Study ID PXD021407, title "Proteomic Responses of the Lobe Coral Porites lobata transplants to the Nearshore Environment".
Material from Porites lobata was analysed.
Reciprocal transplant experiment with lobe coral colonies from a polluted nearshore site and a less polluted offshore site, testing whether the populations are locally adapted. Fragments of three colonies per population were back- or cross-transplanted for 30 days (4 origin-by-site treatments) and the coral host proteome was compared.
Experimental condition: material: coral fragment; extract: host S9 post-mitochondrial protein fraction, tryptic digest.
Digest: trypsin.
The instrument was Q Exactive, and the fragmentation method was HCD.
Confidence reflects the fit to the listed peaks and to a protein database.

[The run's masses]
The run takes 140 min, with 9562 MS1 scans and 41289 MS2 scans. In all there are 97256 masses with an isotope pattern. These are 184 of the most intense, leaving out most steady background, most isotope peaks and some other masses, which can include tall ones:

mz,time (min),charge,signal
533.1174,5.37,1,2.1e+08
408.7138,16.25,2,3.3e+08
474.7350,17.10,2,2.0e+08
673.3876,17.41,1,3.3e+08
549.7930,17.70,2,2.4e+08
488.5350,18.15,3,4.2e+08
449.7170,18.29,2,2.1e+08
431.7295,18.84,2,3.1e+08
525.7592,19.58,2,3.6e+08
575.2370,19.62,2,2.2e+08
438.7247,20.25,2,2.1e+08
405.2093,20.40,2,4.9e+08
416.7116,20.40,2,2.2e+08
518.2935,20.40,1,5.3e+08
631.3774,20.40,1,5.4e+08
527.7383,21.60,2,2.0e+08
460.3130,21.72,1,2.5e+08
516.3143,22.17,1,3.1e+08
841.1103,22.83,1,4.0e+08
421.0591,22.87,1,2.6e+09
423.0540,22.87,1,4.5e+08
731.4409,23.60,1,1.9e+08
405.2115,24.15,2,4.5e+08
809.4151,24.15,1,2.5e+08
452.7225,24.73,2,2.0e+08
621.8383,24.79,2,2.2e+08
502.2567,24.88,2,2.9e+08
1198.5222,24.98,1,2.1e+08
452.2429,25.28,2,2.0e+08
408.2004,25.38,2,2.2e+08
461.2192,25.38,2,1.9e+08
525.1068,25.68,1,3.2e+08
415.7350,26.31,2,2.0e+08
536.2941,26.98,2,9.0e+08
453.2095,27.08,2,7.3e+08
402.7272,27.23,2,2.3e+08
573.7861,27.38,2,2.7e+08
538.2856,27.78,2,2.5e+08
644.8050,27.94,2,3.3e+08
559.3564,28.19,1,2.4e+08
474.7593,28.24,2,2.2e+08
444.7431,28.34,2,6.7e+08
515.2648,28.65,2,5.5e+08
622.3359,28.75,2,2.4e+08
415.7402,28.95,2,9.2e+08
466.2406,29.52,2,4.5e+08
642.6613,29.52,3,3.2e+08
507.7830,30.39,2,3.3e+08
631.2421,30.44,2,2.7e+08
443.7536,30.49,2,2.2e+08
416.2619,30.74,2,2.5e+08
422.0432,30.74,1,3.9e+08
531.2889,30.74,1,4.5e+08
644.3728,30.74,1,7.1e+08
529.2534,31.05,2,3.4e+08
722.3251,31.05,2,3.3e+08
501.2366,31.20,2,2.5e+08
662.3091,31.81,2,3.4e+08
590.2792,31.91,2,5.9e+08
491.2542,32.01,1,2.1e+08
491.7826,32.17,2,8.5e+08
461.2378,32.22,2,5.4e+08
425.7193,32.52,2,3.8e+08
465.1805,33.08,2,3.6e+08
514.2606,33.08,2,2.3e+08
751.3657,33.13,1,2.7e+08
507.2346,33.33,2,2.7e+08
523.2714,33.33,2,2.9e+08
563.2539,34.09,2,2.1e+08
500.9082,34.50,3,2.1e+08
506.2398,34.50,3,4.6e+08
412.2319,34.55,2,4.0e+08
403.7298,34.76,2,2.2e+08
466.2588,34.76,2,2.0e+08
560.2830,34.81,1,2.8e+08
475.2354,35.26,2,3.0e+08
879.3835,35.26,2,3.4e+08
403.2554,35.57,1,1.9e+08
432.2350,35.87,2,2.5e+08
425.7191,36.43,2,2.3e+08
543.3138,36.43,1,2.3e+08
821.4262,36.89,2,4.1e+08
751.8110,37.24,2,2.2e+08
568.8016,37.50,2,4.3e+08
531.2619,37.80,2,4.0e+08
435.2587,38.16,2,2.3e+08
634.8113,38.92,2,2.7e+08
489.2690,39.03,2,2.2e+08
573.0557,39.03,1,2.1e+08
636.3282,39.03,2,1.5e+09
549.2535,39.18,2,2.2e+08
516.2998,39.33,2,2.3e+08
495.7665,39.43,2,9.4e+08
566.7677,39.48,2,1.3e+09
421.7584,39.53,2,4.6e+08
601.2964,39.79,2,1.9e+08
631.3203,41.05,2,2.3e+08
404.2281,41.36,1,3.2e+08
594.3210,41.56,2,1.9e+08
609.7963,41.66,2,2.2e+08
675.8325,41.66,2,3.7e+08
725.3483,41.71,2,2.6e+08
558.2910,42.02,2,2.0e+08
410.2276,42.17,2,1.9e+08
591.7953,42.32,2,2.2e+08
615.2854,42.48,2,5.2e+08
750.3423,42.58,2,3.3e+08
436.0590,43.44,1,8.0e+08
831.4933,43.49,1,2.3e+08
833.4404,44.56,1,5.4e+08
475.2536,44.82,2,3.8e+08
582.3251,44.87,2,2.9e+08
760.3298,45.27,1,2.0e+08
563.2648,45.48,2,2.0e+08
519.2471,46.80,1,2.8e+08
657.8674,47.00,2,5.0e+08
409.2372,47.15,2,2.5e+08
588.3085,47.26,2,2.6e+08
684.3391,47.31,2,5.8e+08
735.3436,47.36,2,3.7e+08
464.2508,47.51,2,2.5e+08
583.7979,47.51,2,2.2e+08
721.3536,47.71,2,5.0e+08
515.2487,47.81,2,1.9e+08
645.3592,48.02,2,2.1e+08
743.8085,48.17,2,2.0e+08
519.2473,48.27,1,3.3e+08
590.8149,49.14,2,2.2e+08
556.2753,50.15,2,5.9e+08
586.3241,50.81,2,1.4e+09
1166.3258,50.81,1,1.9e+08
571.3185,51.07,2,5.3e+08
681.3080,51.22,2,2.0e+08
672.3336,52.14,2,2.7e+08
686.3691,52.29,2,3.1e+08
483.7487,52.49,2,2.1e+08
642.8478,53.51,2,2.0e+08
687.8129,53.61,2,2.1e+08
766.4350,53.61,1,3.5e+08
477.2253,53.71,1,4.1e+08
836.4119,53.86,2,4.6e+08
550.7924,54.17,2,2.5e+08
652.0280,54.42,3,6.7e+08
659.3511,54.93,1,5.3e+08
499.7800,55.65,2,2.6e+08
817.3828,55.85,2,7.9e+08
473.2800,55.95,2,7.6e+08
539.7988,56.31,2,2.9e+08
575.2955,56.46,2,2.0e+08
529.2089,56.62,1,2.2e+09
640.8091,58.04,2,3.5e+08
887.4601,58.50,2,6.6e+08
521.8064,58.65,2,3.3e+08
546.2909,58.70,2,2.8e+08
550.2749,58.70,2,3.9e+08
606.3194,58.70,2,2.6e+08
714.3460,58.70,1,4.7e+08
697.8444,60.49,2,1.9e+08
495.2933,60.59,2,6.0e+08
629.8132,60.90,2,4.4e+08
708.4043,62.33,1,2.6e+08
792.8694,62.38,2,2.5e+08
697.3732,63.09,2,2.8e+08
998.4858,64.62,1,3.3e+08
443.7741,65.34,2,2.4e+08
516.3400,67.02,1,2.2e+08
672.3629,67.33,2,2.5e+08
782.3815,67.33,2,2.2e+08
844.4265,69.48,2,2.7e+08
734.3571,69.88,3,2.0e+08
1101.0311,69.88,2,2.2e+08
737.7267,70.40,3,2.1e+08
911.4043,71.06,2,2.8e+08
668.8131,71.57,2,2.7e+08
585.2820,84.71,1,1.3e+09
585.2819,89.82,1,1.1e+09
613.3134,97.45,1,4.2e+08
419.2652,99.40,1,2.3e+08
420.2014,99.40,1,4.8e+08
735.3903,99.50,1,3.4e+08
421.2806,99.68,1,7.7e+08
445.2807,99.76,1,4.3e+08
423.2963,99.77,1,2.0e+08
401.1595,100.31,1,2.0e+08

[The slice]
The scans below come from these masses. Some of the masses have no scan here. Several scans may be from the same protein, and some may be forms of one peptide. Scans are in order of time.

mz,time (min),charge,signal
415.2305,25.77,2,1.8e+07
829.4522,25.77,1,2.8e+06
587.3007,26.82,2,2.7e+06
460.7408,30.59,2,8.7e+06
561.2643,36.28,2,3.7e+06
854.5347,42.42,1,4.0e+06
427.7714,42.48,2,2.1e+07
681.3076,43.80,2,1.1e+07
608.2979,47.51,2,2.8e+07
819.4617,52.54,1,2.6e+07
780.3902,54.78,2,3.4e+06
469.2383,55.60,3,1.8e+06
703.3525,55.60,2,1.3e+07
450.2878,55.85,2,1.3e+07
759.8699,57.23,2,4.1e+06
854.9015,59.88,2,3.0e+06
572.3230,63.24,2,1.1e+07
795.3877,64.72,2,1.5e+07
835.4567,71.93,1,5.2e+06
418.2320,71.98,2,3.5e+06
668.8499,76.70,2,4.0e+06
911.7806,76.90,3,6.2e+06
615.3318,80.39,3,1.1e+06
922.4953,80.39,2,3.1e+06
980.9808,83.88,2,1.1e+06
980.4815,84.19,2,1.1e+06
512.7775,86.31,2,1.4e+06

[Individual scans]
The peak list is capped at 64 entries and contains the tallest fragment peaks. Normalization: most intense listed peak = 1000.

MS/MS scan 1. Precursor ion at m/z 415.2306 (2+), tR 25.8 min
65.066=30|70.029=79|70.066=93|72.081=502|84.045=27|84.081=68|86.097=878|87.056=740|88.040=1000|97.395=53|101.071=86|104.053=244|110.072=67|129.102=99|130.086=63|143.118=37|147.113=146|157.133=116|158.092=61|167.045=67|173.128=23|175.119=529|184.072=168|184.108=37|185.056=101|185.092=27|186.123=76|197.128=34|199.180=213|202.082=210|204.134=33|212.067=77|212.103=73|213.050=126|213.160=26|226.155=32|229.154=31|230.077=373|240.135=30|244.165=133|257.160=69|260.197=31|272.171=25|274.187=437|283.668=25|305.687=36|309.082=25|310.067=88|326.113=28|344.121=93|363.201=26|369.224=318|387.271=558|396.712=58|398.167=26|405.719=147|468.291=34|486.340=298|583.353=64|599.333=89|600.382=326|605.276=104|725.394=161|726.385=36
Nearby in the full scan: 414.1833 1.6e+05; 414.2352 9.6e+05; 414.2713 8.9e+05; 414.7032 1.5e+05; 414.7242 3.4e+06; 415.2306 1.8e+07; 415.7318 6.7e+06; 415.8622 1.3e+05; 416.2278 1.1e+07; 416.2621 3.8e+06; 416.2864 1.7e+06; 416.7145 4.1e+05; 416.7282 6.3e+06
Possible peptides:
- NDNVIVR: 99%
From: Rieske domain-containing protein (PLOB_00011257, A0ABN8NBV0)
Peak assignments: imm D = 88.040, imm L/I = 86.097, a1 = 87.056, y3 = 387.271, y1 = 175.119, imm V = 72.081, y2 = 274.187, b2 = 230.077, y5 = 600.382, y4 = 486.340, a2 = 202.082, b2-NH3 = 213.050, b3 = 344.121, b2-H2O = 212.067, y2-NH3 = 257.160, y5-NH3 = 583.353, y1-NH3 = 158.092, b3-H2O = 326.113, internal VI = 213.160

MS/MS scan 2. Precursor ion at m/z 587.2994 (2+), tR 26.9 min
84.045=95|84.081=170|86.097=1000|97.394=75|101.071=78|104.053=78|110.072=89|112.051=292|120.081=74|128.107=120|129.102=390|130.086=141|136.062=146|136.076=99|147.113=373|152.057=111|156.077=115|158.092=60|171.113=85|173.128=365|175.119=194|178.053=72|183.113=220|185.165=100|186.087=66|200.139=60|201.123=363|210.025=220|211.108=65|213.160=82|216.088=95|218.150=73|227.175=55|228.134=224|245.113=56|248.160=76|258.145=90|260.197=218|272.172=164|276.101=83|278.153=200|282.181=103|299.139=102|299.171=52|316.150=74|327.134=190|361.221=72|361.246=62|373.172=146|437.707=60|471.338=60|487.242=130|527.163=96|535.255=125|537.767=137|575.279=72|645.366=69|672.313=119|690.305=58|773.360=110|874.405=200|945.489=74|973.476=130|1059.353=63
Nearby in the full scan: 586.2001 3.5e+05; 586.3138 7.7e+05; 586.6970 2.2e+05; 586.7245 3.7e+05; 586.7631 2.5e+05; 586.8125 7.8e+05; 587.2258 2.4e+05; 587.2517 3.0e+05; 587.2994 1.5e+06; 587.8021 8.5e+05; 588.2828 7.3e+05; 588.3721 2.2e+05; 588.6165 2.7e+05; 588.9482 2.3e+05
Possible peptides:
- VTVTTHGAEMK: 99%
From: D-3-phosphoglycerate dehydrogenase (PLOB_00007230, A0ABN8QJ73)
Peak assignments: y1-H2O = 129.102, y1 = 147.113, a2 = 173.128, b2 = 201.123, b2-H2O = 183.113, y2 = 278.153, y8 = 874.405, imm K-NH3 = 84.081, y1-NH3 = 130.086, y10++ = 537.767, y9 = 973.476, y9++ = 487.242, y5 = 535.255, y6 = 672.313, y7 = 773.360, b3-H2O = 282.181, imm E-H2O = 84.045, imm H = 110.072, imm M = 104.053, y8++ = 437.707

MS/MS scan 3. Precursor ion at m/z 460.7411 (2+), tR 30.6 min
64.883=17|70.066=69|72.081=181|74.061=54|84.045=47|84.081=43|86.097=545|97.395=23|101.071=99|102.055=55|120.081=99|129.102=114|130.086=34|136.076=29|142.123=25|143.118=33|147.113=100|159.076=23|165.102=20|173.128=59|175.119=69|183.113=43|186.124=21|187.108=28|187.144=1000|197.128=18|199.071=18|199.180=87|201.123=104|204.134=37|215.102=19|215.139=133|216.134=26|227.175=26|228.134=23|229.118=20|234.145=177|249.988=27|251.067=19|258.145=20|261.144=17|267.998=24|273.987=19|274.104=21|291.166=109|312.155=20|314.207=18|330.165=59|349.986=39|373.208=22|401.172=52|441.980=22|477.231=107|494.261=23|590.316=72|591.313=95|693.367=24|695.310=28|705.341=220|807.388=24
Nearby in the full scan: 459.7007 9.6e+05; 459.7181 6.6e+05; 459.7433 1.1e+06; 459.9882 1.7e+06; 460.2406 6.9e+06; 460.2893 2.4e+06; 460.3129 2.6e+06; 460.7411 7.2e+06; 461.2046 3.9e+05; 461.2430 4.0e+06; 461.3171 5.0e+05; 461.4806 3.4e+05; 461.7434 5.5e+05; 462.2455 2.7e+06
Possible peptides:
- TIDIGESGK as its M+1 isotope: 99%
From: Rieske domain-containing protein (PLOB_00011257, A0ABN8NBV0)
Peak assignments: a2 = 187.144, imm L/I = 86.097, y7 = 705.341, b2 = 215.139, y1-H2O = 129.102, y3 = 291.166, y5 = 477.231, internal ID-CO = 201.123, y1 = 147.113, y6 = 590.316, b3 = 330.165, imm E = 102.055, a1 = 74.061, imm E-H2O = 84.045, imm K-NH3 = 84.081, y2 = 204.134, y1-NH3 = 130.086, y2-NH3 = 187.108, y2-H2O = 186.124, internal GES = 274.104, b3-H2O = 312.155, internal ID = 229.118, b2-H2O = 197.128

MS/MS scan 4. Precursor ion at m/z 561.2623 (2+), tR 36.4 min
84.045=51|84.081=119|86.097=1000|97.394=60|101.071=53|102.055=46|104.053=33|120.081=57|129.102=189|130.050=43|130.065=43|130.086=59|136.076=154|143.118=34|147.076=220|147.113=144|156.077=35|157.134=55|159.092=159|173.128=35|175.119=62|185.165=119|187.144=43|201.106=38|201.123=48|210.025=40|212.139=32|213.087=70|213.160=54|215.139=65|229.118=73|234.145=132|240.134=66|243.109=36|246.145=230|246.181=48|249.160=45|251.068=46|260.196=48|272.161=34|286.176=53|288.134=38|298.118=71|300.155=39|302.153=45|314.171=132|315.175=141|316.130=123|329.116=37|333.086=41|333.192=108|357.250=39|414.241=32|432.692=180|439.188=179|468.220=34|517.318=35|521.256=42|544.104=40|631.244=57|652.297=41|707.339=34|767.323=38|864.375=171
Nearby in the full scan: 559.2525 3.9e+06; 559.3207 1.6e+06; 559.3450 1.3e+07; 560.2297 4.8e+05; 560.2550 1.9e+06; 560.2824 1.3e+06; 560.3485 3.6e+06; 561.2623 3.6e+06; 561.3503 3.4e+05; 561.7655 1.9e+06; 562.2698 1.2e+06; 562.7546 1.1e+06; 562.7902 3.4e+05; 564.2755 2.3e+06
Possible peptides:
- GSIPDMTADSK: 99%
From: NEDD8-activating enzyme E1 regulatory subunit (PLOB_00027813, A0ABN8NWR8)
Peak assignments: imm L/I = 86.097, y1-H2O = 129.102, y8++ = 432.692, y8 = 864.375, y1 = 147.113, y2 = 234.145, imm K-NH3 = 84.081, b3-H2O = 240.134, y1-NH3 = 130.086, y5 = 521.256, y6 = 652.297, y7 = 767.323, imm M = 104.053

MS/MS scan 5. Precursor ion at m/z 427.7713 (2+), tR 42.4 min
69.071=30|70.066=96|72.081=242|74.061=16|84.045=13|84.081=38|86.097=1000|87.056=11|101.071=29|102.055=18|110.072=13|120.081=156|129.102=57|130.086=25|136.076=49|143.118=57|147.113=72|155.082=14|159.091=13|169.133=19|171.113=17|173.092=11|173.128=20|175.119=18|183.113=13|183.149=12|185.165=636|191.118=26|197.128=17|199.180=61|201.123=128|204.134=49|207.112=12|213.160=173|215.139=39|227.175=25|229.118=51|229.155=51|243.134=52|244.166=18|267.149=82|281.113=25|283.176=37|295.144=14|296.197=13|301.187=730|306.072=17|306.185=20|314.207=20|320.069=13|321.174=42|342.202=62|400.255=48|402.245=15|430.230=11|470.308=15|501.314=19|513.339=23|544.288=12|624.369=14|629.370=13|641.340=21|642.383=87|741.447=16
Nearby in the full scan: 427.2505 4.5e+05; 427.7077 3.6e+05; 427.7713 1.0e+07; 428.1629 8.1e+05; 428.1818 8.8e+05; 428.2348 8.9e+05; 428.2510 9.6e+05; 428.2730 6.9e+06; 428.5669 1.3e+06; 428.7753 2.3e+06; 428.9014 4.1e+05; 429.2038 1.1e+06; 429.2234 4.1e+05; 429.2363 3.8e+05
Possible peptides:
- IVELVPGK: 99%
From: Rieske domain-containing protein (PLOB_00011257, A0ABN8NBV0)
Peak assignments: imm L/I = 86.097, y3 = 301.187, a2 = 185.165, imm V = 72.081, b2 = 213.160, internal VE-CO = 201.123, imm P = 70.066, y6 = 642.383, y1 = 147.113, b3 = 342.202, y1-H2O = 129.102, internal EL = 243.134, internal VE = 229.118, y2 = 204.134, y4 = 400.255, internal EL-CO = 215.139, imm K-NH3 = 84.081, y3-H2O = 283.176, y1-NH3 = 130.086, y5 = 513.339, a3 = 314.207, internal VP-CO = 169.133, imm E = 102.055, internal VP = 197.128, y7 = 741.447, y6-H2O = 624.369, internal PG = 155.082, imm E-H2O = 84.045

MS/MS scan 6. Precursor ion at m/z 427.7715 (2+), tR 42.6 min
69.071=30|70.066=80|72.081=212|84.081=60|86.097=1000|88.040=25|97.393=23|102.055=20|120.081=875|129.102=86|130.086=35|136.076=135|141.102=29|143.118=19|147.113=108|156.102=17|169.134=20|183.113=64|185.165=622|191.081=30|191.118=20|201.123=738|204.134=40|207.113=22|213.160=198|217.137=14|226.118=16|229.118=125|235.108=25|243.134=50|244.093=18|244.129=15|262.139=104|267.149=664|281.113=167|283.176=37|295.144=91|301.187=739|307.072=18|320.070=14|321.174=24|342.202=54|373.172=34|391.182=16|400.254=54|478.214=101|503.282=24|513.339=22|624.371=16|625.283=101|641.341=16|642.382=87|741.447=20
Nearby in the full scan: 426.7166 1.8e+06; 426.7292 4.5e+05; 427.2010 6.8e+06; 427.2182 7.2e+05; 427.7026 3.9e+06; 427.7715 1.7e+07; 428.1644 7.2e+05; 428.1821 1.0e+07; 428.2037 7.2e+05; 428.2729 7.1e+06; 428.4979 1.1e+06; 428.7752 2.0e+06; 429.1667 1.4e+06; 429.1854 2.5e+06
The same precursor as scan 5 and at about the same time. Recurring here: scan 5's b3, y1, y2, y3, y4, y5, y6 and y7.
Possible peptides:
- IVELVPGK: 99%
From: Rieske domain-containing protein (PLOB_00011257, A0ABN8NBV0)
Peak assignments: imm L/I = 86.097, y3 = 301.187, internal VE-CO = 201.123, a2 = 185.165, imm V = 72.081, b2 = 213.160, internal VE = 229.118, y1 = 147.113, y6 = 642.382, y1-H2O = 129.102, imm P = 70.066, imm K-NH3 = 84.081, y4 = 400.254, b3 = 342.202, internal EL = 243.134, y2 = 204.134, y3-H2O = 283.176, y1-NH3 = 130.086, y5 = 513.339, y7 = 741.447, imm E = 102.055, y6-H2O = 624.371

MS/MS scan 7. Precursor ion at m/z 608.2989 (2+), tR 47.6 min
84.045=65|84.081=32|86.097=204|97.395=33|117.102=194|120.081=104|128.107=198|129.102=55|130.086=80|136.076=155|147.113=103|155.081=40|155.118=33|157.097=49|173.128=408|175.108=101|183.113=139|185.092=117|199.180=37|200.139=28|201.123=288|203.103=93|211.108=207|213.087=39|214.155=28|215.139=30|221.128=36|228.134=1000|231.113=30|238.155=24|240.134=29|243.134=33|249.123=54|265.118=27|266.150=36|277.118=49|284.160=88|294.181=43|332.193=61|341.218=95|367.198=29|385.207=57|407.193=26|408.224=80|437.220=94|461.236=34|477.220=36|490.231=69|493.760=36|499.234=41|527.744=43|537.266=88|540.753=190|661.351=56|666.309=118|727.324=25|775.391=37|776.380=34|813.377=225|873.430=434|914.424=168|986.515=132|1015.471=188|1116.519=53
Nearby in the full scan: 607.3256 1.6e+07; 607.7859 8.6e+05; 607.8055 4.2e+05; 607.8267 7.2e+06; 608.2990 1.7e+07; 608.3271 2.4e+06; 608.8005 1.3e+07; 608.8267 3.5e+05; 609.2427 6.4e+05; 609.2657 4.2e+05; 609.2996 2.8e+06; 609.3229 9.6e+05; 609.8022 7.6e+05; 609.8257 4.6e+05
Possible peptides:
- VTTTFEENFK: 75%
- another sequence or form: 25%
Peak assignments: a2 = 173.128, b2 = 201.123, y6 = 813.377, y8 = 1015.471, y7 = 914.424, b2-H2O = 183.113, y5 = 666.309, imm F = 120.081, y1 = 147.113, b3-H2O = 284.160, y4 = 537.266, y3 = 408.224, y1-NH3 = 130.086, imm E-H2O = 84.045, b4-H2O = 385.207, y1-H2O = 129.102, y9 = 1116.519, y2 = 294.181, y8-H2O++ = 499.234, imm K-NH3 = 84.081, y6++ = 407.193

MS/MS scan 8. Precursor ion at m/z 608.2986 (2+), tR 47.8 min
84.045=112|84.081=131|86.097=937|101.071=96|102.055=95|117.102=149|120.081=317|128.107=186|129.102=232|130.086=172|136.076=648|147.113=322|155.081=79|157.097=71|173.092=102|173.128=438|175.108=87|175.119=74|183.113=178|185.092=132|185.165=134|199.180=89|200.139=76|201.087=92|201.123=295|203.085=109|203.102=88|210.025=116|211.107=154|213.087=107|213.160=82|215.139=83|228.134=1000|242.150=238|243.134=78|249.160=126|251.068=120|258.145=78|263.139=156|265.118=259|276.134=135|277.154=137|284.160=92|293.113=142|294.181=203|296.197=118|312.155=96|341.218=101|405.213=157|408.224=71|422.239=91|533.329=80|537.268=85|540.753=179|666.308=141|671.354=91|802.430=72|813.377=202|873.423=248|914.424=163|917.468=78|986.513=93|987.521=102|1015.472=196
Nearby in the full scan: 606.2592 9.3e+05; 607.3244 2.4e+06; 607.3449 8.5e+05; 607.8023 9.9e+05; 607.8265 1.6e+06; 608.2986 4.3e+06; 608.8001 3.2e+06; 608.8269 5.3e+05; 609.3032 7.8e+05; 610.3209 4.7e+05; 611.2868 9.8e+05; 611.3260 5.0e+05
Possible peptides:
- VTTTFEENFK: 75%
- another sequence or form: 25%
Peak assignments: a2 = 173.128, y1 = 147.113, imm F = 120.081, b2 = 201.123, y1-H2O = 129.102, y2 = 294.181, y6 = 813.377, y8 = 1015.472, b2-H2O = 183.113, y1-NH3 = 130.086, y7 = 914.424, y5 = 666.308, y2-NH3 = 277.154, imm K-NH3 = 84.081, imm E-H2O = 84.045, imm E = 102.055, b3-H2O = 284.160, y4 = 537.268, y3 = 408.224

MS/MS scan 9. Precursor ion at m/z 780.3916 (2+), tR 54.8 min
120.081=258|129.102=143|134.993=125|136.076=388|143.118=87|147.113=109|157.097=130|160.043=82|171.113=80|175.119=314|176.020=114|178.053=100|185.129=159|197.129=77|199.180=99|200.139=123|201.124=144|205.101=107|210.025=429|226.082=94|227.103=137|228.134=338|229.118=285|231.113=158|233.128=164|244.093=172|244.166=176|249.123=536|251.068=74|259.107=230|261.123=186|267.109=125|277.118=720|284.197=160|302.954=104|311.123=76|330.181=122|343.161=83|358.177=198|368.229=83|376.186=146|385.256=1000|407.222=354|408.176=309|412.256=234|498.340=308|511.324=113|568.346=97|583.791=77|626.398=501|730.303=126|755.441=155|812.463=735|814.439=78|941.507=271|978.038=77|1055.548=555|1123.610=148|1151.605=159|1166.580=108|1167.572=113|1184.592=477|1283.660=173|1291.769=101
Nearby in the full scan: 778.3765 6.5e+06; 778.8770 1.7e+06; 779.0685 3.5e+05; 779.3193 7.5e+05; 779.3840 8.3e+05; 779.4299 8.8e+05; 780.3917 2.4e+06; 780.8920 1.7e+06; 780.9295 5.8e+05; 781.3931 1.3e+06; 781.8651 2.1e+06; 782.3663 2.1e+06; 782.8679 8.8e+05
Possible peptides:
- EFVENEGEGALPLR: 99%
From: NEDD8-activating enzyme E1 regulatory subunit (PLOB_00027813, A0ABN8NWR8)
Peak assignments: y3 = 385.256, y8 = 812.463, b2 = 277.118, y10 = 1055.548, a2 = 249.123, y6 = 626.398, y11 = 1184.592, y1 = 175.119, y4 = 498.340, internal VE = 229.118, y9 = 941.507, imm F = 120.081, b2-H2O = 259.107, b3-H2O = 358.177, y12 = 1283.660, internal EN = 244.093, internal AL = 185.129, y7 = 755.441, b3 = 376.186, internal VE-CO = 201.124, b6-H2O = 730.303, y11-NH3 = 1167.572, y11-H2O = 1166.580, internal EN-H2O = 226.082, y3-NH3 = 368.229, internal VEN = 343.161, y11-H2O++ = 583.791

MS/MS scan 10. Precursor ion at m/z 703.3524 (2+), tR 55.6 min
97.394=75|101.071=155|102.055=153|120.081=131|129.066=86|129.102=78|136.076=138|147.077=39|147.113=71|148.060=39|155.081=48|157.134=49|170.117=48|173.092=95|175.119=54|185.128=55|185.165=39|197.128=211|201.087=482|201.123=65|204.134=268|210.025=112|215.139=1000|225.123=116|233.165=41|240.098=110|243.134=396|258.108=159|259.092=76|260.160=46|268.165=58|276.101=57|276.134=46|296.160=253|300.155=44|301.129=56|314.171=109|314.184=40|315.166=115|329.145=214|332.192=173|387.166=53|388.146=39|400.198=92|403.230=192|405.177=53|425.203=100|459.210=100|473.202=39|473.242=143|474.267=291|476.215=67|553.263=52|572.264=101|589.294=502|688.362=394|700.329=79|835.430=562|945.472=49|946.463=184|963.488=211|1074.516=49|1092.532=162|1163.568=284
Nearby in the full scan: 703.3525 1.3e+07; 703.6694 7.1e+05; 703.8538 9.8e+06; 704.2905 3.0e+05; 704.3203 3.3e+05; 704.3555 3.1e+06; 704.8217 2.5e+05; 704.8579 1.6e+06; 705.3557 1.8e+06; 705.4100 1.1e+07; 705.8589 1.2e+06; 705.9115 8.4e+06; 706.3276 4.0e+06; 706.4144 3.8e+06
Possible peptides:
- EIAEQFVDAAQGK: 99%
From: D-3-phosphoglycerate dehydrogenase (PLOB_00007230, A0ABN8QJ73)
Peak assignments: a2 = 215.139, y8 = 835.430, y6 = 589.294, internal AE = 201.087, b2 = 243.134, y7 = 688.362, y5 = 474.267, y11 = 1163.568, y2 = 204.134, b3-H2O = 296.160, internal AEQ = 329.145, y9 = 963.488, y4 = 403.230, y9-NH3 = 946.463, y3 = 332.192, y10 = 1092.532, internal EQ = 258.108, imm Q = 101.071, a1 = 102.055, y9-H2O++ = 473.242, imm F = 120.081, b2-H2O = 225.123, y3-NH3 = 315.166, internal EQ-H2O = 240.098, b3 = 314.171, y6-NH3 = 572.264, b4-H2O = 425.203, internal AE-CO = 173.092, b6-H2O = 700.329, y1-H2O = 129.102, y1 = 147.113, internal AEQF = 476.215, internal IA = 185.128, internal EQF = 405.177, internal EQF-H2O = 387.166, b5-H2O = 553.263, b10 = 1074.516, internal IA-CO = 157.134, y9-H2O = 945.472, internal QF = 276.134, y3-H2O = 314.184

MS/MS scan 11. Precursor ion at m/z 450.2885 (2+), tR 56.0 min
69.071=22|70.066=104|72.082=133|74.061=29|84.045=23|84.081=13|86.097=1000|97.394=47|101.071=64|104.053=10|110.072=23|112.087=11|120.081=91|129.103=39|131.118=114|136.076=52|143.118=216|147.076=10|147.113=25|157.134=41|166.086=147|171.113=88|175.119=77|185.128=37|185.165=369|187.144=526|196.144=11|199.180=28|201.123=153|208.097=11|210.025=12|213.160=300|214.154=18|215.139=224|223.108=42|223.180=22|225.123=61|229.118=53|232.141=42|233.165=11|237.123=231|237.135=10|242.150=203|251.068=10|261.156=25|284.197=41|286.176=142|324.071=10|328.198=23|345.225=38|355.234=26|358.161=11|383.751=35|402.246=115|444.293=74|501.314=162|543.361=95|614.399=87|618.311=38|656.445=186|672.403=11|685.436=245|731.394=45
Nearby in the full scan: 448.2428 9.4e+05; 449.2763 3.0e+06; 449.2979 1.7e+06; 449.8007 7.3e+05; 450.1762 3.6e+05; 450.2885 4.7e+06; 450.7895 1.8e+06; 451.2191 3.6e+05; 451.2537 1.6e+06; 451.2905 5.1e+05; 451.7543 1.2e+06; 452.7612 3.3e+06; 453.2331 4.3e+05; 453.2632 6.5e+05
Possible peptides:
- TLAIVGLGR: 99%
From: D-3-phosphoglycerate dehydrogenase (PLOB_00007230, A0ABN8QJ73)
Peak assignments: imm L/I = 86.097, a2 = 187.144, internal IV-CO = 185.165, internal IV = 213.160, y7 = 685.436, b2 = 215.139, internal GL-CO = 143.118, y5 = 501.314, b3 = 286.176, imm V = 72.082, y4 = 402.246, internal GL = 171.113, y6 = 614.399, y1 = 175.119, y2 = 232.141, internal AIV = 284.197, internal LA-CO = 157.134, y3 = 345.225, internal LA = 185.128, a1 = 74.061, y3-NH3 = 328.198, imm R-NH3 = 112.087

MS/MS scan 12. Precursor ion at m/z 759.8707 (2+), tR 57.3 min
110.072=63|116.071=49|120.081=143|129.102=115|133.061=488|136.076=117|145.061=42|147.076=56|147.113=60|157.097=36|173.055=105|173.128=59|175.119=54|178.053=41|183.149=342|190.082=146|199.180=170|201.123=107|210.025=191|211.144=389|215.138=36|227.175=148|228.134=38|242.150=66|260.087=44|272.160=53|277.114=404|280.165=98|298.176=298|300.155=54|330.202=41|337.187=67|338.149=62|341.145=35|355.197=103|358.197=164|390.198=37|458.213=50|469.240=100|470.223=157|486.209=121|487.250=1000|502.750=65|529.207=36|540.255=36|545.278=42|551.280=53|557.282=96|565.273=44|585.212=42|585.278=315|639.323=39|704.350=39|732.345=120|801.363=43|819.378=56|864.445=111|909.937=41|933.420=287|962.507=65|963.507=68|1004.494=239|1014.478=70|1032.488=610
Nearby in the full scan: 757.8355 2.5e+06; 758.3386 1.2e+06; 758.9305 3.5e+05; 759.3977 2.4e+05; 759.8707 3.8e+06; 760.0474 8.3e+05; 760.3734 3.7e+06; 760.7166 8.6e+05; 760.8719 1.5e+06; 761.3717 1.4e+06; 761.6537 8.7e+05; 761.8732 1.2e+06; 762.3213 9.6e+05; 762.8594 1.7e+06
Possible peptides:
- FNSHVFSGGVPLSGN: 99%
From: D-3-phosphoglycerate dehydrogenase (PLOB_00007230, A0ABN8QJ73)
Peak assignments: y5 = 487.250, b10 = 1032.488, y1 = 133.061, y3 = 277.114, internal PL = 211.144, internal PL-CO = 183.149, b5 = 585.278, internal PLS = 298.176, b9 = 933.420, a10 = 1004.494, y5-NH3 = 470.223, y2 = 190.082, imm F = 120.081, b4 = 486.209, b6 = 732.345, internal GV-CO = 129.102, internal LS = 201.123, y2-NH3 = 173.055, internal PLSG = 355.197, y5-H2O = 469.240, internal PLS-H2O = 280.165, a5 = 557.282, b10-H2O = 1014.478, imm H = 110.072, internal LS-CO = 173.128, b7 = 819.378, b9-H2O++ = 458.213, b11++ = 565.273, y3-NH3 = 260.087, b7-H2O = 801.363, internal SG = 145.061, a6 = 704.350, y4 = 390.198, internal GV = 157.097

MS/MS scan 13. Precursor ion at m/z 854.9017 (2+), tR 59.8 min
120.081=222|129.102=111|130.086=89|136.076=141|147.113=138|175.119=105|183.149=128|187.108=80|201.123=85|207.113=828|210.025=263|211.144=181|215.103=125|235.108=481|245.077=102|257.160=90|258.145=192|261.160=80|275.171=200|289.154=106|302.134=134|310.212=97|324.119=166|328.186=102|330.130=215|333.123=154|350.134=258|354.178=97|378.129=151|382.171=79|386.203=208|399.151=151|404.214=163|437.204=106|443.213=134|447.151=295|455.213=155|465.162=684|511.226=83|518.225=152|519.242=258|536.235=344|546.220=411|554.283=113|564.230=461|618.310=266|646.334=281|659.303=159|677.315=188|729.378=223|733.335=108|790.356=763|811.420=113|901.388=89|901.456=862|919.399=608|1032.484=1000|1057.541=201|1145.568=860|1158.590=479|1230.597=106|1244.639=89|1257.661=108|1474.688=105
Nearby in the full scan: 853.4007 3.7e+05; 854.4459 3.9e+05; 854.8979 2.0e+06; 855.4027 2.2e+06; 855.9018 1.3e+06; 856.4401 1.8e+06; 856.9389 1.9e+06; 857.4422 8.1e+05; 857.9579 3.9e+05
Possible peptides:
- SFDDVIIEGDVDEQK: 99%
From: Rieske domain-containing protein (PLOB_00011257, A0ABN8NBV0)
Peak assignments: y9 = 1032.484, y10 = 1145.568, a2 = 207.113, y7 = 790.356, b4 = 465.162, y8 = 919.399, b2 = 235.108, b5 = 564.230, b5-H2O = 546.220, a5 = 536.235, b4-H2O = 447.151, y5 = 618.310, b3 = 350.134, y4 = 519.242, imm F = 120.081, internal DDV = 330.130, y3-H2O = 386.203, y2 = 275.171, y2-NH3 = 258.145, b6 = 677.315, y3 = 404.214, b6-H2O = 659.303, internal FDD = 378.129, y1 = 147.113, internal DDVI = 443.213, internal DV = 215.103, y1-H2O = 129.102, y6 = 733.335, y13 = 1474.688, internal DVI = 328.186, internal DE = 245.077, y2-H2O = 257.160, y11 = 1244.639, y1-NH3 = 130.086, y8-H2O = 901.388, internal DV-CO = 187.108

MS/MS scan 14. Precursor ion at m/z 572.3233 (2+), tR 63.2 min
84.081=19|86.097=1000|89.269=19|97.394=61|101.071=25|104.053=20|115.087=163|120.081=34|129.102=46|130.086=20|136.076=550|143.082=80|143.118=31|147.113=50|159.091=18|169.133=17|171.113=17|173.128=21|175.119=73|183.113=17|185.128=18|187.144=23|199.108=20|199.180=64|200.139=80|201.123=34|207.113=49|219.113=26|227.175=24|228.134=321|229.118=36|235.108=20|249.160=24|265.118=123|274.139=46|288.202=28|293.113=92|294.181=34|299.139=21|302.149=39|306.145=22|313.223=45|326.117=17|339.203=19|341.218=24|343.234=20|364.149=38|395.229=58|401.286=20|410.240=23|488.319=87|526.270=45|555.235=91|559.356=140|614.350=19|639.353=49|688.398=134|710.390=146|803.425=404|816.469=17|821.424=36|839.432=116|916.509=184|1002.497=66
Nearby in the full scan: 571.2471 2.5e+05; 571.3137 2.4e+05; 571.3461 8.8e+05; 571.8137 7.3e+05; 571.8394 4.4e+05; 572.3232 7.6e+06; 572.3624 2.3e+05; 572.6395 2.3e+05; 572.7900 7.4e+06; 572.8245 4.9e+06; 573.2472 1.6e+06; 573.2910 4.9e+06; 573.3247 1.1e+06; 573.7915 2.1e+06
Possible peptides:
- GGIIDEASLLR: 99%
From: D-3-phosphoglycerate dehydrogenase (PLOB_00007230, A0ABN8QJ73)
Peak assignments: imm L/I = 86.097, y7 = 803.425, b3 = 228.134, y8 = 916.509, y5 = 559.356, y6 = 688.398, y4 = 488.319, a3 = 200.139, y1 = 175.119, internal II-CO = 199.180, a4 = 313.223, internal ID = 229.118, internal SL = 201.123, internal GI-CO = 143.118, y2 = 288.202, internal II = 227.175, b4 = 341.218, internal SL-CO = 173.128, y3 = 401.286, internal GI = 171.113, internal SL-H2O = 183.113

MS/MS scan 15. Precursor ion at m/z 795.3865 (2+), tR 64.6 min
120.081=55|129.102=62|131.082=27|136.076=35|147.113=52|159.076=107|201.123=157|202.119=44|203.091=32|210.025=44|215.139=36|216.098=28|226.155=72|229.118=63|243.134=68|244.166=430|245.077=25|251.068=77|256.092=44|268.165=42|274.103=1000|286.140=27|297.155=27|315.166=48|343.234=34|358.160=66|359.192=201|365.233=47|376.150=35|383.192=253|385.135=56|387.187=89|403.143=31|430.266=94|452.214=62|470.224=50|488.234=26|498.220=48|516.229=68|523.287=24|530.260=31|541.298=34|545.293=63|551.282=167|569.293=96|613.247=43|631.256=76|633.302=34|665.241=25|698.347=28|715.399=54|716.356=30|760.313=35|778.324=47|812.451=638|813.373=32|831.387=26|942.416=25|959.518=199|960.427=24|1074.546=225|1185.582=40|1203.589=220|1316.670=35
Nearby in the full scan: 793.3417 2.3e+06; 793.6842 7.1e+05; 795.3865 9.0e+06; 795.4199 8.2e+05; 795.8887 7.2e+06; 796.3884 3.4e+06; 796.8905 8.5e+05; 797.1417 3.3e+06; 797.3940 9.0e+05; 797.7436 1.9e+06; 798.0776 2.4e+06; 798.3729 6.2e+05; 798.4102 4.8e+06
Possible peptides:
- TGDIEDFPGLDSVPK: 99%
From: Rieske domain-containing protein (PLOB_00011257, A0ABN8NBV0)
Peak assignments: b3 = 274.103, y8 = 812.451, y2 = 244.166, internal PGLD = 383.192, y10 = 1074.546, y11 = 1203.589, a4 = 359.192, y9 = 959.518, internal DI-CO = 201.123, b2 = 159.076, internal PGLDSV = 569.293, y4 = 430.266, b4 = 387.187, b6 = 631.256, y2-H2O = 226.155, internal IE = 243.134, b5 = 516.229, internal DIE = 358.160, y5 = 545.293, internal DI = 229.118, y1-H2O = 129.102, imm F = 120.081, y7 = 715.399, y1 = 147.113, internal PGLDS = 470.224, b5-H2O = 498.220, b7 = 778.324, b3-H2O = 256.092, b6-H2O = 613.247, internal PGL = 268.165, y11-H2O = 1185.582, internal IE-CO = 215.139, b7-H2O = 760.313, y12 = 1316.670, y3 = 343.234, y13++ = 716.356, a2 = 131.082, internal GDI = 286.140, a5 = 488.234, internal ED = 245.077

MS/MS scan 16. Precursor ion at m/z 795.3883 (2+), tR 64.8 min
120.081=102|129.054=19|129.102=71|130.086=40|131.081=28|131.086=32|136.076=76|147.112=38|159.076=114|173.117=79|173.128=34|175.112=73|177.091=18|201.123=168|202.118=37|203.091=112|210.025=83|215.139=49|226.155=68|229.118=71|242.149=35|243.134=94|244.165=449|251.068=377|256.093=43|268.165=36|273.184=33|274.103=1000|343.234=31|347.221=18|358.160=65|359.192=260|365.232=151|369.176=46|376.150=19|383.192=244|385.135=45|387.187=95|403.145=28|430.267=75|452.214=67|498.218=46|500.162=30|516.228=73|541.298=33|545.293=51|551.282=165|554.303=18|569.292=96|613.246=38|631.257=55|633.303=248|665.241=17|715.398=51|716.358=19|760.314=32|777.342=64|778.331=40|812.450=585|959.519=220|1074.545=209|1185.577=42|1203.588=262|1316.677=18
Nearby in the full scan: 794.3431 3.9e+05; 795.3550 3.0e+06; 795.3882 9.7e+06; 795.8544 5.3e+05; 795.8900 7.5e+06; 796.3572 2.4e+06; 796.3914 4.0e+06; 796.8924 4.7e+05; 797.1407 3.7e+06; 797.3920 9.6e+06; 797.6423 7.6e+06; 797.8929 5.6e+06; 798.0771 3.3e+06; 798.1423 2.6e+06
The same precursor as scan 15 and at about the same time. Recurring here: scan 15's y5, y7, y8, y9, y10, y11, y12 and y13++.
Possible peptides:
- TGDIEDFPGLDSVPK: 99%
From: Rieske domain-containing protein (PLOB_00011257, A0ABN8NBV0)
Peak assignments: b3 = 274.103, y8 = 812.450, y2 = 244.165, y11 = 1203.588, a4 = 359.192, internal PGLD = 383.192, y9 = 959.519, y10 = 1074.545, internal DI-CO = 201.123, b2 = 159.076, imm F = 120.081, internal PGLDSV = 569.292, b4 = 387.187, internal IE = 243.134, y4 = 430.267, b5 = 516.228, internal DI = 229.118, y1-H2O = 129.102, y2-H2O = 226.155, internal DIE = 358.160, b6 = 631.257, y7 = 715.398, y5 = 545.293, internal IE-CO = 215.139, b4-H2O = 369.176, b5-H2O = 498.218, b3-H2O = 256.093, y11-H2O = 1185.577, b7 = 778.331, y1-NH3 = 130.086, b6-H2O = 613.246, y1 = 147.112, internal PGL = 268.165, b7-H2O = 760.314, y3 = 343.234, a2 = 131.081, y13++ = 716.358, y12 = 1316.677

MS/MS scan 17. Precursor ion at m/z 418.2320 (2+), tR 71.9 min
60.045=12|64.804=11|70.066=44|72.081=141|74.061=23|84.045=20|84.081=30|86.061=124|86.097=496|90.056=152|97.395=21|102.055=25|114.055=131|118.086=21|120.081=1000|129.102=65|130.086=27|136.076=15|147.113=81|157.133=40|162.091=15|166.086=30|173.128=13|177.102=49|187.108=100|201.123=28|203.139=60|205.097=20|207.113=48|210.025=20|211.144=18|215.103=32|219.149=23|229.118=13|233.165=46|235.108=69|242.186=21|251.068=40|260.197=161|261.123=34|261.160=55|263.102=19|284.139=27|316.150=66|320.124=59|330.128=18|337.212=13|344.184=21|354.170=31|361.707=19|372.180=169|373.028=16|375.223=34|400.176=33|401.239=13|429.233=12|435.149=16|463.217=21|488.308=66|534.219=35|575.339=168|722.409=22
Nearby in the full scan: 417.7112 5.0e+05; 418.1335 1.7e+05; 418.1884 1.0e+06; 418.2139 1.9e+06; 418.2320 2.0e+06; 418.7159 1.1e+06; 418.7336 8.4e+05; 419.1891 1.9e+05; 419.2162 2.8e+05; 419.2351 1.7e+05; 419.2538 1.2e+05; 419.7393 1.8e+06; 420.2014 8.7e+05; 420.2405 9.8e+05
Possible peptides:
- (ac)-AFSLDLK: 99%
From: D-3-phosphoglycerate dehydrogenase (PLOB_00007230, A0ABN8QJ73)
Peak assignments: imm F = 120.081, imm L/I = 86.097, y5 = 575.339, y2 = 260.197, b1 = 114.055, a1 = 86.061, y1 = 147.113, internal FS = 235.108, internal SLD = 316.150, y4 = 488.308, y1-H2O = 129.102, internal FS-CO = 207.113, b2 = 261.123, y3 = 375.223, imm K-NH3 = 84.081, internal SL = 201.123, y1-NH3 = 130.086, y6 = 722.409, y2-H2O = 242.186, internal FSLD = 463.217, y6++ = 361.707, internal LD = 229.118, internal SL-CO = 173.128, imm S = 60.045, internal SLDL = 429.233

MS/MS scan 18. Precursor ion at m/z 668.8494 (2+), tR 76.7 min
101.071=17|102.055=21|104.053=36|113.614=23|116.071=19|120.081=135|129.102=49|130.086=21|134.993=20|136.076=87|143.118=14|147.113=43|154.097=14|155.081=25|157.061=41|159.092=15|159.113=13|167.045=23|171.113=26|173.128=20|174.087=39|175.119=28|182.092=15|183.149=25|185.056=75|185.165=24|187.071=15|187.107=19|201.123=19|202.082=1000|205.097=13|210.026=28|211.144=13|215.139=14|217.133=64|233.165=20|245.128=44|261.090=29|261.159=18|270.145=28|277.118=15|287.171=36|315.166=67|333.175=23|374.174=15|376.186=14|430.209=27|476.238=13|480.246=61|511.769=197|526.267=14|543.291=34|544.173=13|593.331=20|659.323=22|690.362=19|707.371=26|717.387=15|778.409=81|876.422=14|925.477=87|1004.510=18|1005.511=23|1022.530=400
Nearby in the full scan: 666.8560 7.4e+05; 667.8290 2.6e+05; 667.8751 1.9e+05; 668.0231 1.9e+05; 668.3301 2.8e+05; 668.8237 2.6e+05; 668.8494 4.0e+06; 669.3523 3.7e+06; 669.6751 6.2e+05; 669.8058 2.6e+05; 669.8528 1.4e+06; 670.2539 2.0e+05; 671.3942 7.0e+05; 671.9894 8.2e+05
Possible peptides:
- SNIPFANIFGEK: 99%
From: Rieske domain-containing protein (PLOB_00011257, A0ABN8NBV0)
Peak assignments: b2 = 202.082, y9 = 1022.530, y9++ = 511.769, imm F = 120.081, y8 = 925.477, y7 = 778.409, b2-NH3 = 185.056, b3 = 315.166, internal PF-CO = 217.133, y4 = 480.246, y1-H2O = 129.102, internal PF = 245.128, y1 = 147.113, a2 = 174.087, a3 = 287.171, internal PFANI = 543.291, internal PFAN = 430.209, y6 = 707.371, internal IP-CO = 183.149, y3 = 333.175, y9-NH3 = 1005.511, imm E = 102.055, y1-NH3 = 130.086, internal IF-CO = 233.165, y5 = 593.331, internal PFANIF = 690.362, internal IF = 261.159, b9 = 1004.510, internal GE = 187.071, internal IP = 211.144, internal FG = 205.097

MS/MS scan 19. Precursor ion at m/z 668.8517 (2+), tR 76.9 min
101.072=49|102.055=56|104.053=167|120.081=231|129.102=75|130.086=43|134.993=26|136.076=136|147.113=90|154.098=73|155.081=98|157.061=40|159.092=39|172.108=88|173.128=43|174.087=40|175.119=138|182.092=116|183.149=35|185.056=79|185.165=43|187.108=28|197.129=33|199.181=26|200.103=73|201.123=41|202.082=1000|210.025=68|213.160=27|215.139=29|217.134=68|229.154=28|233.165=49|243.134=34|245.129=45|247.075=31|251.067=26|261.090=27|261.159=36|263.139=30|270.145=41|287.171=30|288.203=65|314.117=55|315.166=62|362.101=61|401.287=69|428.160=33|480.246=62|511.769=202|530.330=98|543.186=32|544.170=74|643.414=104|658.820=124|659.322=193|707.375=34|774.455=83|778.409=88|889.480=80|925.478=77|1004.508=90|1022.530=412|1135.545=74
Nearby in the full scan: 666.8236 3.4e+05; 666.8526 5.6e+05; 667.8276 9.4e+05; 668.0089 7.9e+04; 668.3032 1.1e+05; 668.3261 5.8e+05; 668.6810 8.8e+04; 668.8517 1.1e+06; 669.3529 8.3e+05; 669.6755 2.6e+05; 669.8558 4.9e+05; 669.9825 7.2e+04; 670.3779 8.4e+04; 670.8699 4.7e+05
Same precursor as scan 18 and at about the same time. Shared peaks include scan 18's b3, y1, y4, y6, y7, y8, y9 and y9++.
Possible peptides:
- SNIPFANIFGEK: 99%
From: Rieske domain-containing protein (PLOB_00011257, A0ABN8NBV0)
Peak assignments: b2 = 202.082, y9 = 1022.530, imm F = 120.081, y9++ = 511.769, y1 = 147.113, y7 = 778.409, b2-NH3 = 185.056, y8 = 925.478, y1-H2O = 129.102, internal PF-CO = 217.134, b3 = 315.166, y4 = 480.246, imm E = 102.055, internal IF-CO = 233.165, internal PF = 245.129, y1-NH3 = 130.086, a2 = 174.087, internal IF = 261.159, y6 = 707.375, a3 = 287.171

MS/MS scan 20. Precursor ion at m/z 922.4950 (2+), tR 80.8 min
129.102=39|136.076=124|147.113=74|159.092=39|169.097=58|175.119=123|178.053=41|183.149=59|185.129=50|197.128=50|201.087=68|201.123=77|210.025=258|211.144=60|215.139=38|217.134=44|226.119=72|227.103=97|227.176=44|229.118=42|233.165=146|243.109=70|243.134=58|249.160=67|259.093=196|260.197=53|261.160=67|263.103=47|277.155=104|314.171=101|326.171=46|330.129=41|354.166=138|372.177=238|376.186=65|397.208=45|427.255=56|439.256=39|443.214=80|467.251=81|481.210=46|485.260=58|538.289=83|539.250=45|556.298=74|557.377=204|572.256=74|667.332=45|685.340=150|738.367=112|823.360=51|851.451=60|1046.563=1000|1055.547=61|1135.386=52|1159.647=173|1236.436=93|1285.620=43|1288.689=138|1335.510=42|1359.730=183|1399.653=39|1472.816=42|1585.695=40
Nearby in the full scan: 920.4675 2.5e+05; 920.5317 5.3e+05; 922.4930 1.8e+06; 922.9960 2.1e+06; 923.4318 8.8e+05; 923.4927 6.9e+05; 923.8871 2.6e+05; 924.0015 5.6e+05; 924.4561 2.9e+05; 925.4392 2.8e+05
Possible peptides:
- EELLAEIPNYDGLIVR: 99%
From: D-3-phosphoglycerate dehydrogenase (PLOB_00007230, A0ABN8QJ73)
Peak assignments: y9 = 1046.563, b3 = 372.177, y5 = 557.377, b2 = 259.093, y12 = 1359.730, y10 = 1159.647, b6 = 685.340, b3-H2O = 354.166, y11 = 1288.689, imm Y = 136.076, y1 = 175.119, internal LAE = 314.171, b5-H2O = 538.289, b4-H2O = 467.251, b5 = 556.298, internal AE = 201.087, internal IP = 211.144, internal IP-CO = 183.149, b4 = 485.260, internal EL = 243.134, internal ELLA = 427.255, internal LA = 185.129, b6-H2O = 667.332, internal LL = 227.176, y13 = 1472.816, internal EL-CO = 215.139

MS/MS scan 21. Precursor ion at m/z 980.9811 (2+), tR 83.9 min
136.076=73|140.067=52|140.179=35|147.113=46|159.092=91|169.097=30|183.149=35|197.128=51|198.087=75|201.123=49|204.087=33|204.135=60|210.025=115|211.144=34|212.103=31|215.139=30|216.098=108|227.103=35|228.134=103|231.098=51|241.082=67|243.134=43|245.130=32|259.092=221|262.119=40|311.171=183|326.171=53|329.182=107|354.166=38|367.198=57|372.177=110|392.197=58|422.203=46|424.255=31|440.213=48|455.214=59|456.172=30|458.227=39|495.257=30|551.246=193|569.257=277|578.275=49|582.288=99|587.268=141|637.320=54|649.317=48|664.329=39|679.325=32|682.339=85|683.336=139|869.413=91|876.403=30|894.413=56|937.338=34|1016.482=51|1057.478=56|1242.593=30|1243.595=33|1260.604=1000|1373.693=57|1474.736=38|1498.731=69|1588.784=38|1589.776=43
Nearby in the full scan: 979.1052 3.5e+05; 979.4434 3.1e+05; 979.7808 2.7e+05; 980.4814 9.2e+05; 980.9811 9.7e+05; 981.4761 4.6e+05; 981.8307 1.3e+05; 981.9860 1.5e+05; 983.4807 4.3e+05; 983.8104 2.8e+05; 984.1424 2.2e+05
Possible peptides:
- EEINTIPFFWTSQYGK as its M+1 isotope: 99%
From: Rieske domain-containing protein (PLOB_00011257, A0ABN8NBV0)
Peak assignments: y10 = 1260.604, b5-H2O = 569.257, b2 = 259.092, internal INT-H2O = 311.171, b5 = 587.268, y6 = 683.336, b3 = 372.177, internal NT = 216.098, internal INT = 329.182, internal IN = 228.134, y5 = 582.288, y7 = 869.413, imm W = 159.092, b6-H2O = 682.339, internal NT-H2O = 198.087, imm Y = 136.076, b2-H2O = 241.082, y2 = 204.135, internal PFF = 392.197, y11 = 1373.693, y3 = 367.198, a2 = 231.098, internal TI-H2O = 197.128, y8 = 1016.482, internal PFFW = 578.275, y1 = 147.113, y13 13C = 1589.776, internal EI = 243.134, internal EINT = 458.227, y12 = 1474.736, b3-H2O = 354.166, y13 = 1588.784, internal IP-CO = 183.149, internal IP = 211.144, y10-H2O 13C = 1243.595, internal PF = 245.130, internal PFFWT = 679.325, internal TI = 215.139, y4 = 495.257, y10-H2O = 1242.593

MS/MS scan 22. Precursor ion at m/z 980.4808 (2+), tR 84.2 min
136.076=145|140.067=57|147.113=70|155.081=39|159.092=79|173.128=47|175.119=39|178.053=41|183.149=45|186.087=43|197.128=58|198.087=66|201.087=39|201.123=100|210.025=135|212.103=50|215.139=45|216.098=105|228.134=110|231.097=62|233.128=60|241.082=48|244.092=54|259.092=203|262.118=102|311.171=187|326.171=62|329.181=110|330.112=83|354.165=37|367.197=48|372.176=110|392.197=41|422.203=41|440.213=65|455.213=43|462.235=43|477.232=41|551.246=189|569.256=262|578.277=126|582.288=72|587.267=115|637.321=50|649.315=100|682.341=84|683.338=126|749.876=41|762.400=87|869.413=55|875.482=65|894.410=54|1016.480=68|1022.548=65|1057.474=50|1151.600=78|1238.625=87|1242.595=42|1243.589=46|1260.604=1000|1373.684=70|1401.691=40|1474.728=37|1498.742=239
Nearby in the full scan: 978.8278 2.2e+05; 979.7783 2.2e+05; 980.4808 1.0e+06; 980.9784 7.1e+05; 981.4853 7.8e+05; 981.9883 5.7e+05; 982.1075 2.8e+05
Possible peptides:
- EEINTIPFFWTSQYGK: 99%
From: Rieske domain-containing protein (PLOB_00011257, A0ABN8NBV0)
Peak assignments: y10 = 1260.604, b5-H2O = 569.256, b2 = 259.092, internal INT-H2O = 311.171, imm Y = 136.076, y6 = 683.338, internal PFFW = 578.277, b5 = 587.267, b3 = 372.176, internal INT = 329.181, internal IN = 228.134, internal NT = 216.098, b6-H2O = 682.341, imm W = 159.092, y5 = 582.288, y1 = 147.113, y11 = 1373.684, y8 = 1016.480, internal NT-H2O = 198.087, a2 = 231.097, internal TI-H2O = 197.128, y7 = 869.413, y3 = 367.197, b2-H2O = 241.082, y10-H2O 13C = 1243.589, internal TI = 215.139, y10-H2O = 1242.595, internal PFF = 392.197, b3-H2O = 354.165, y12 = 1474.728

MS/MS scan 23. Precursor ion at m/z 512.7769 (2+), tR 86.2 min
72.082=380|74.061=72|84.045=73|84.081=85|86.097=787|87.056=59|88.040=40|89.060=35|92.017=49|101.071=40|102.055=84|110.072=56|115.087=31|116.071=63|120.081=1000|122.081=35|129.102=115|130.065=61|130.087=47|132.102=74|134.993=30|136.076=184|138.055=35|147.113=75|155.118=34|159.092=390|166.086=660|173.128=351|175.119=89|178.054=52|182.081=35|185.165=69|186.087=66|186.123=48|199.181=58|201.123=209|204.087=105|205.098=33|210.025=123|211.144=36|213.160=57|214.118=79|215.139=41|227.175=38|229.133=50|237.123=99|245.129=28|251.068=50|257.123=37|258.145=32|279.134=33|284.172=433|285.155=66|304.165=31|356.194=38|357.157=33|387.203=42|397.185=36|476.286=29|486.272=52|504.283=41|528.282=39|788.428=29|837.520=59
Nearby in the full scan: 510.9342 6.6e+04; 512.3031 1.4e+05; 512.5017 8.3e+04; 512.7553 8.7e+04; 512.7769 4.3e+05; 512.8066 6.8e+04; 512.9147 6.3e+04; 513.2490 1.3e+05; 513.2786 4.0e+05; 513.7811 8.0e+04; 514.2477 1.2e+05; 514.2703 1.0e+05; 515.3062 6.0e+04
Possible peptides:
- SLFGVVNAAF: 40%
- another sequence or form: 60%
From: D-3-phosphoglycerate dehydrogenase (PLOB_00007230, A0ABN8QJ73), if the peptide is right
Peak assignments: imm F = 120.081, imm L/I = 86.097, y1 = 166.086, imm V = 72.082, a2 = 173.128, b2 = 201.123, y2 = 237.123, internal VN = 214.118, internal VNA = 285.155, internal NA = 186.087, imm N = 87.056, b5-H2O = 486.272, internal VN-CO = 186.123, b4-H2O = 387.203, b5 = 504.283, internal VNAA = 356.194, internal NAA = 257.123, internal FG = 205.098, internal FGV = 304.165, b8 = 788.428, a5 = 476.286

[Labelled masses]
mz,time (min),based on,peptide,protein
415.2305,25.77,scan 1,NDNVIVR,Rieske domain-containing protein (A0ABN8NBV0)
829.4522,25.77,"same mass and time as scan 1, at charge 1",NDNVIVR,Rieske domain-containing protein (A0ABN8NBV0)
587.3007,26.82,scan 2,VTVTTHGAEMK,D-3-phosphoglycerate dehydrogenase (A0ABN8QJ73)
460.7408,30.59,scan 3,TIDIGESGK as its M+1 isotope,Rieske domain-containing protein (A0ABN8NBV0)
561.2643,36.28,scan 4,GSIPDMTADSK,NEDD8-activating enzyme E1 regulatory subunit (A0ABN8NWR8)
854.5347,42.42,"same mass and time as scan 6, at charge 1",IVELVPGK,Rieske domain-containing protein (A0ABN8NBV0)
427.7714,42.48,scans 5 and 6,IVELVPGK,Rieske domain-containing protein (A0ABN8NBV0)
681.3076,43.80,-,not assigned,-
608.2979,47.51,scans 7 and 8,VTTTFEENFK (uncertain),-
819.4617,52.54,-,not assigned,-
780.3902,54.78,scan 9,EFVENEGEGALPLR,NEDD8-activating enzyme E1 regulatory subunit (A0ABN8NWR8)
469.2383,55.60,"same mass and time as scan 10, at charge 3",EIAEQFVDAAQGK,D-3-phosphoglycerate dehydrogenase (A0ABN8QJ73)
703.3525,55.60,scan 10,EIAEQFVDAAQGK,D-3-phosphoglycerate dehydrogenase (A0ABN8QJ73)
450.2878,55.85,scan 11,TLAIVGLGR,D-3-phosphoglycerate dehydrogenase (A0ABN8QJ73)
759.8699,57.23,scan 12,FNSHVFSGGVPLSGN,D-3-phosphoglycerate dehydrogenase (A0ABN8QJ73)
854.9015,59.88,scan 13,SFDDVIIEGDVDEQK,Rieske domain-containing protein (A0ABN8NBV0)
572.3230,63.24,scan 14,GGIIDEASLLR,D-3-phosphoglycerate dehydrogenase (A0ABN8QJ73)
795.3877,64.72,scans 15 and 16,TGDIEDFPGLDSVPK,Rieske domain-containing protein (A0ABN8NBV0)
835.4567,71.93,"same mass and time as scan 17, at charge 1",(ac)-AFSLDLK,D-3-phosphoglycerate dehydrogenase (A0ABN8QJ73)
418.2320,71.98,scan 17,(ac)-AFSLDLK,D-3-phosphoglycerate dehydrogenase (A0ABN8QJ73)
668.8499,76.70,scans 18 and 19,SNIPFANIFGEK,Rieske domain-containing protein (A0ABN8NBV0)
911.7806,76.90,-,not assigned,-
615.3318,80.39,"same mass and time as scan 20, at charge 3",EELLAEIPNYDGLIVR,D-3-phosphoglycerate dehydrogenase (A0ABN8QJ73)
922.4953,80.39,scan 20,EELLAEIPNYDGLIVR,D-3-phosphoglycerate dehydrogenase (A0ABN8QJ73)
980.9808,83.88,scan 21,EEINTIPFFWTSQYGK as its M+1 isotope,Rieske domain-containing protein (A0ABN8NBV0)
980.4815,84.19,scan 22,EEINTIPFFWTSQYGK,Rieske domain-containing protein (A0ABN8NBV0)
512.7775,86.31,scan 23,SLFGVVNAAF (only a guess),"D-3-phosphoglycerate dehydrogenase (A0ABN8QJ73), if the peptide is right"

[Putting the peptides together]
- Scans 1, 3, 5, 6, 13, 15, 16, 18, 19, 21 and 22: 7 peptides of Rieske domain-containing protein (PLOB_00011257, A0ABN8NBV0). These scans cover residues 114-122, 169-183, 190-196, 352-359, 390-401, 530-545 and 555-569 of its 611 residues.
- Scans 2, 10, 11, 12, 14, 17 and 20: 7 peptides of D-3-phosphoglycerate dehydrogenase (PLOB_00007230, A0ABN8QJ73). These scans cover residues 2-8, 40-55, 148-156, 238-248, 301-313, 358-368 and 445-459 of its 513 residues. Scan 23 may belong here too.
- Scans 4 and 9: 2 peptides of NEDD8-activating enzyme E1 regulatory subunit (PLOB_00027813, A0ABN8NWR8). These scans cover residues 328-352 of its 549 residues.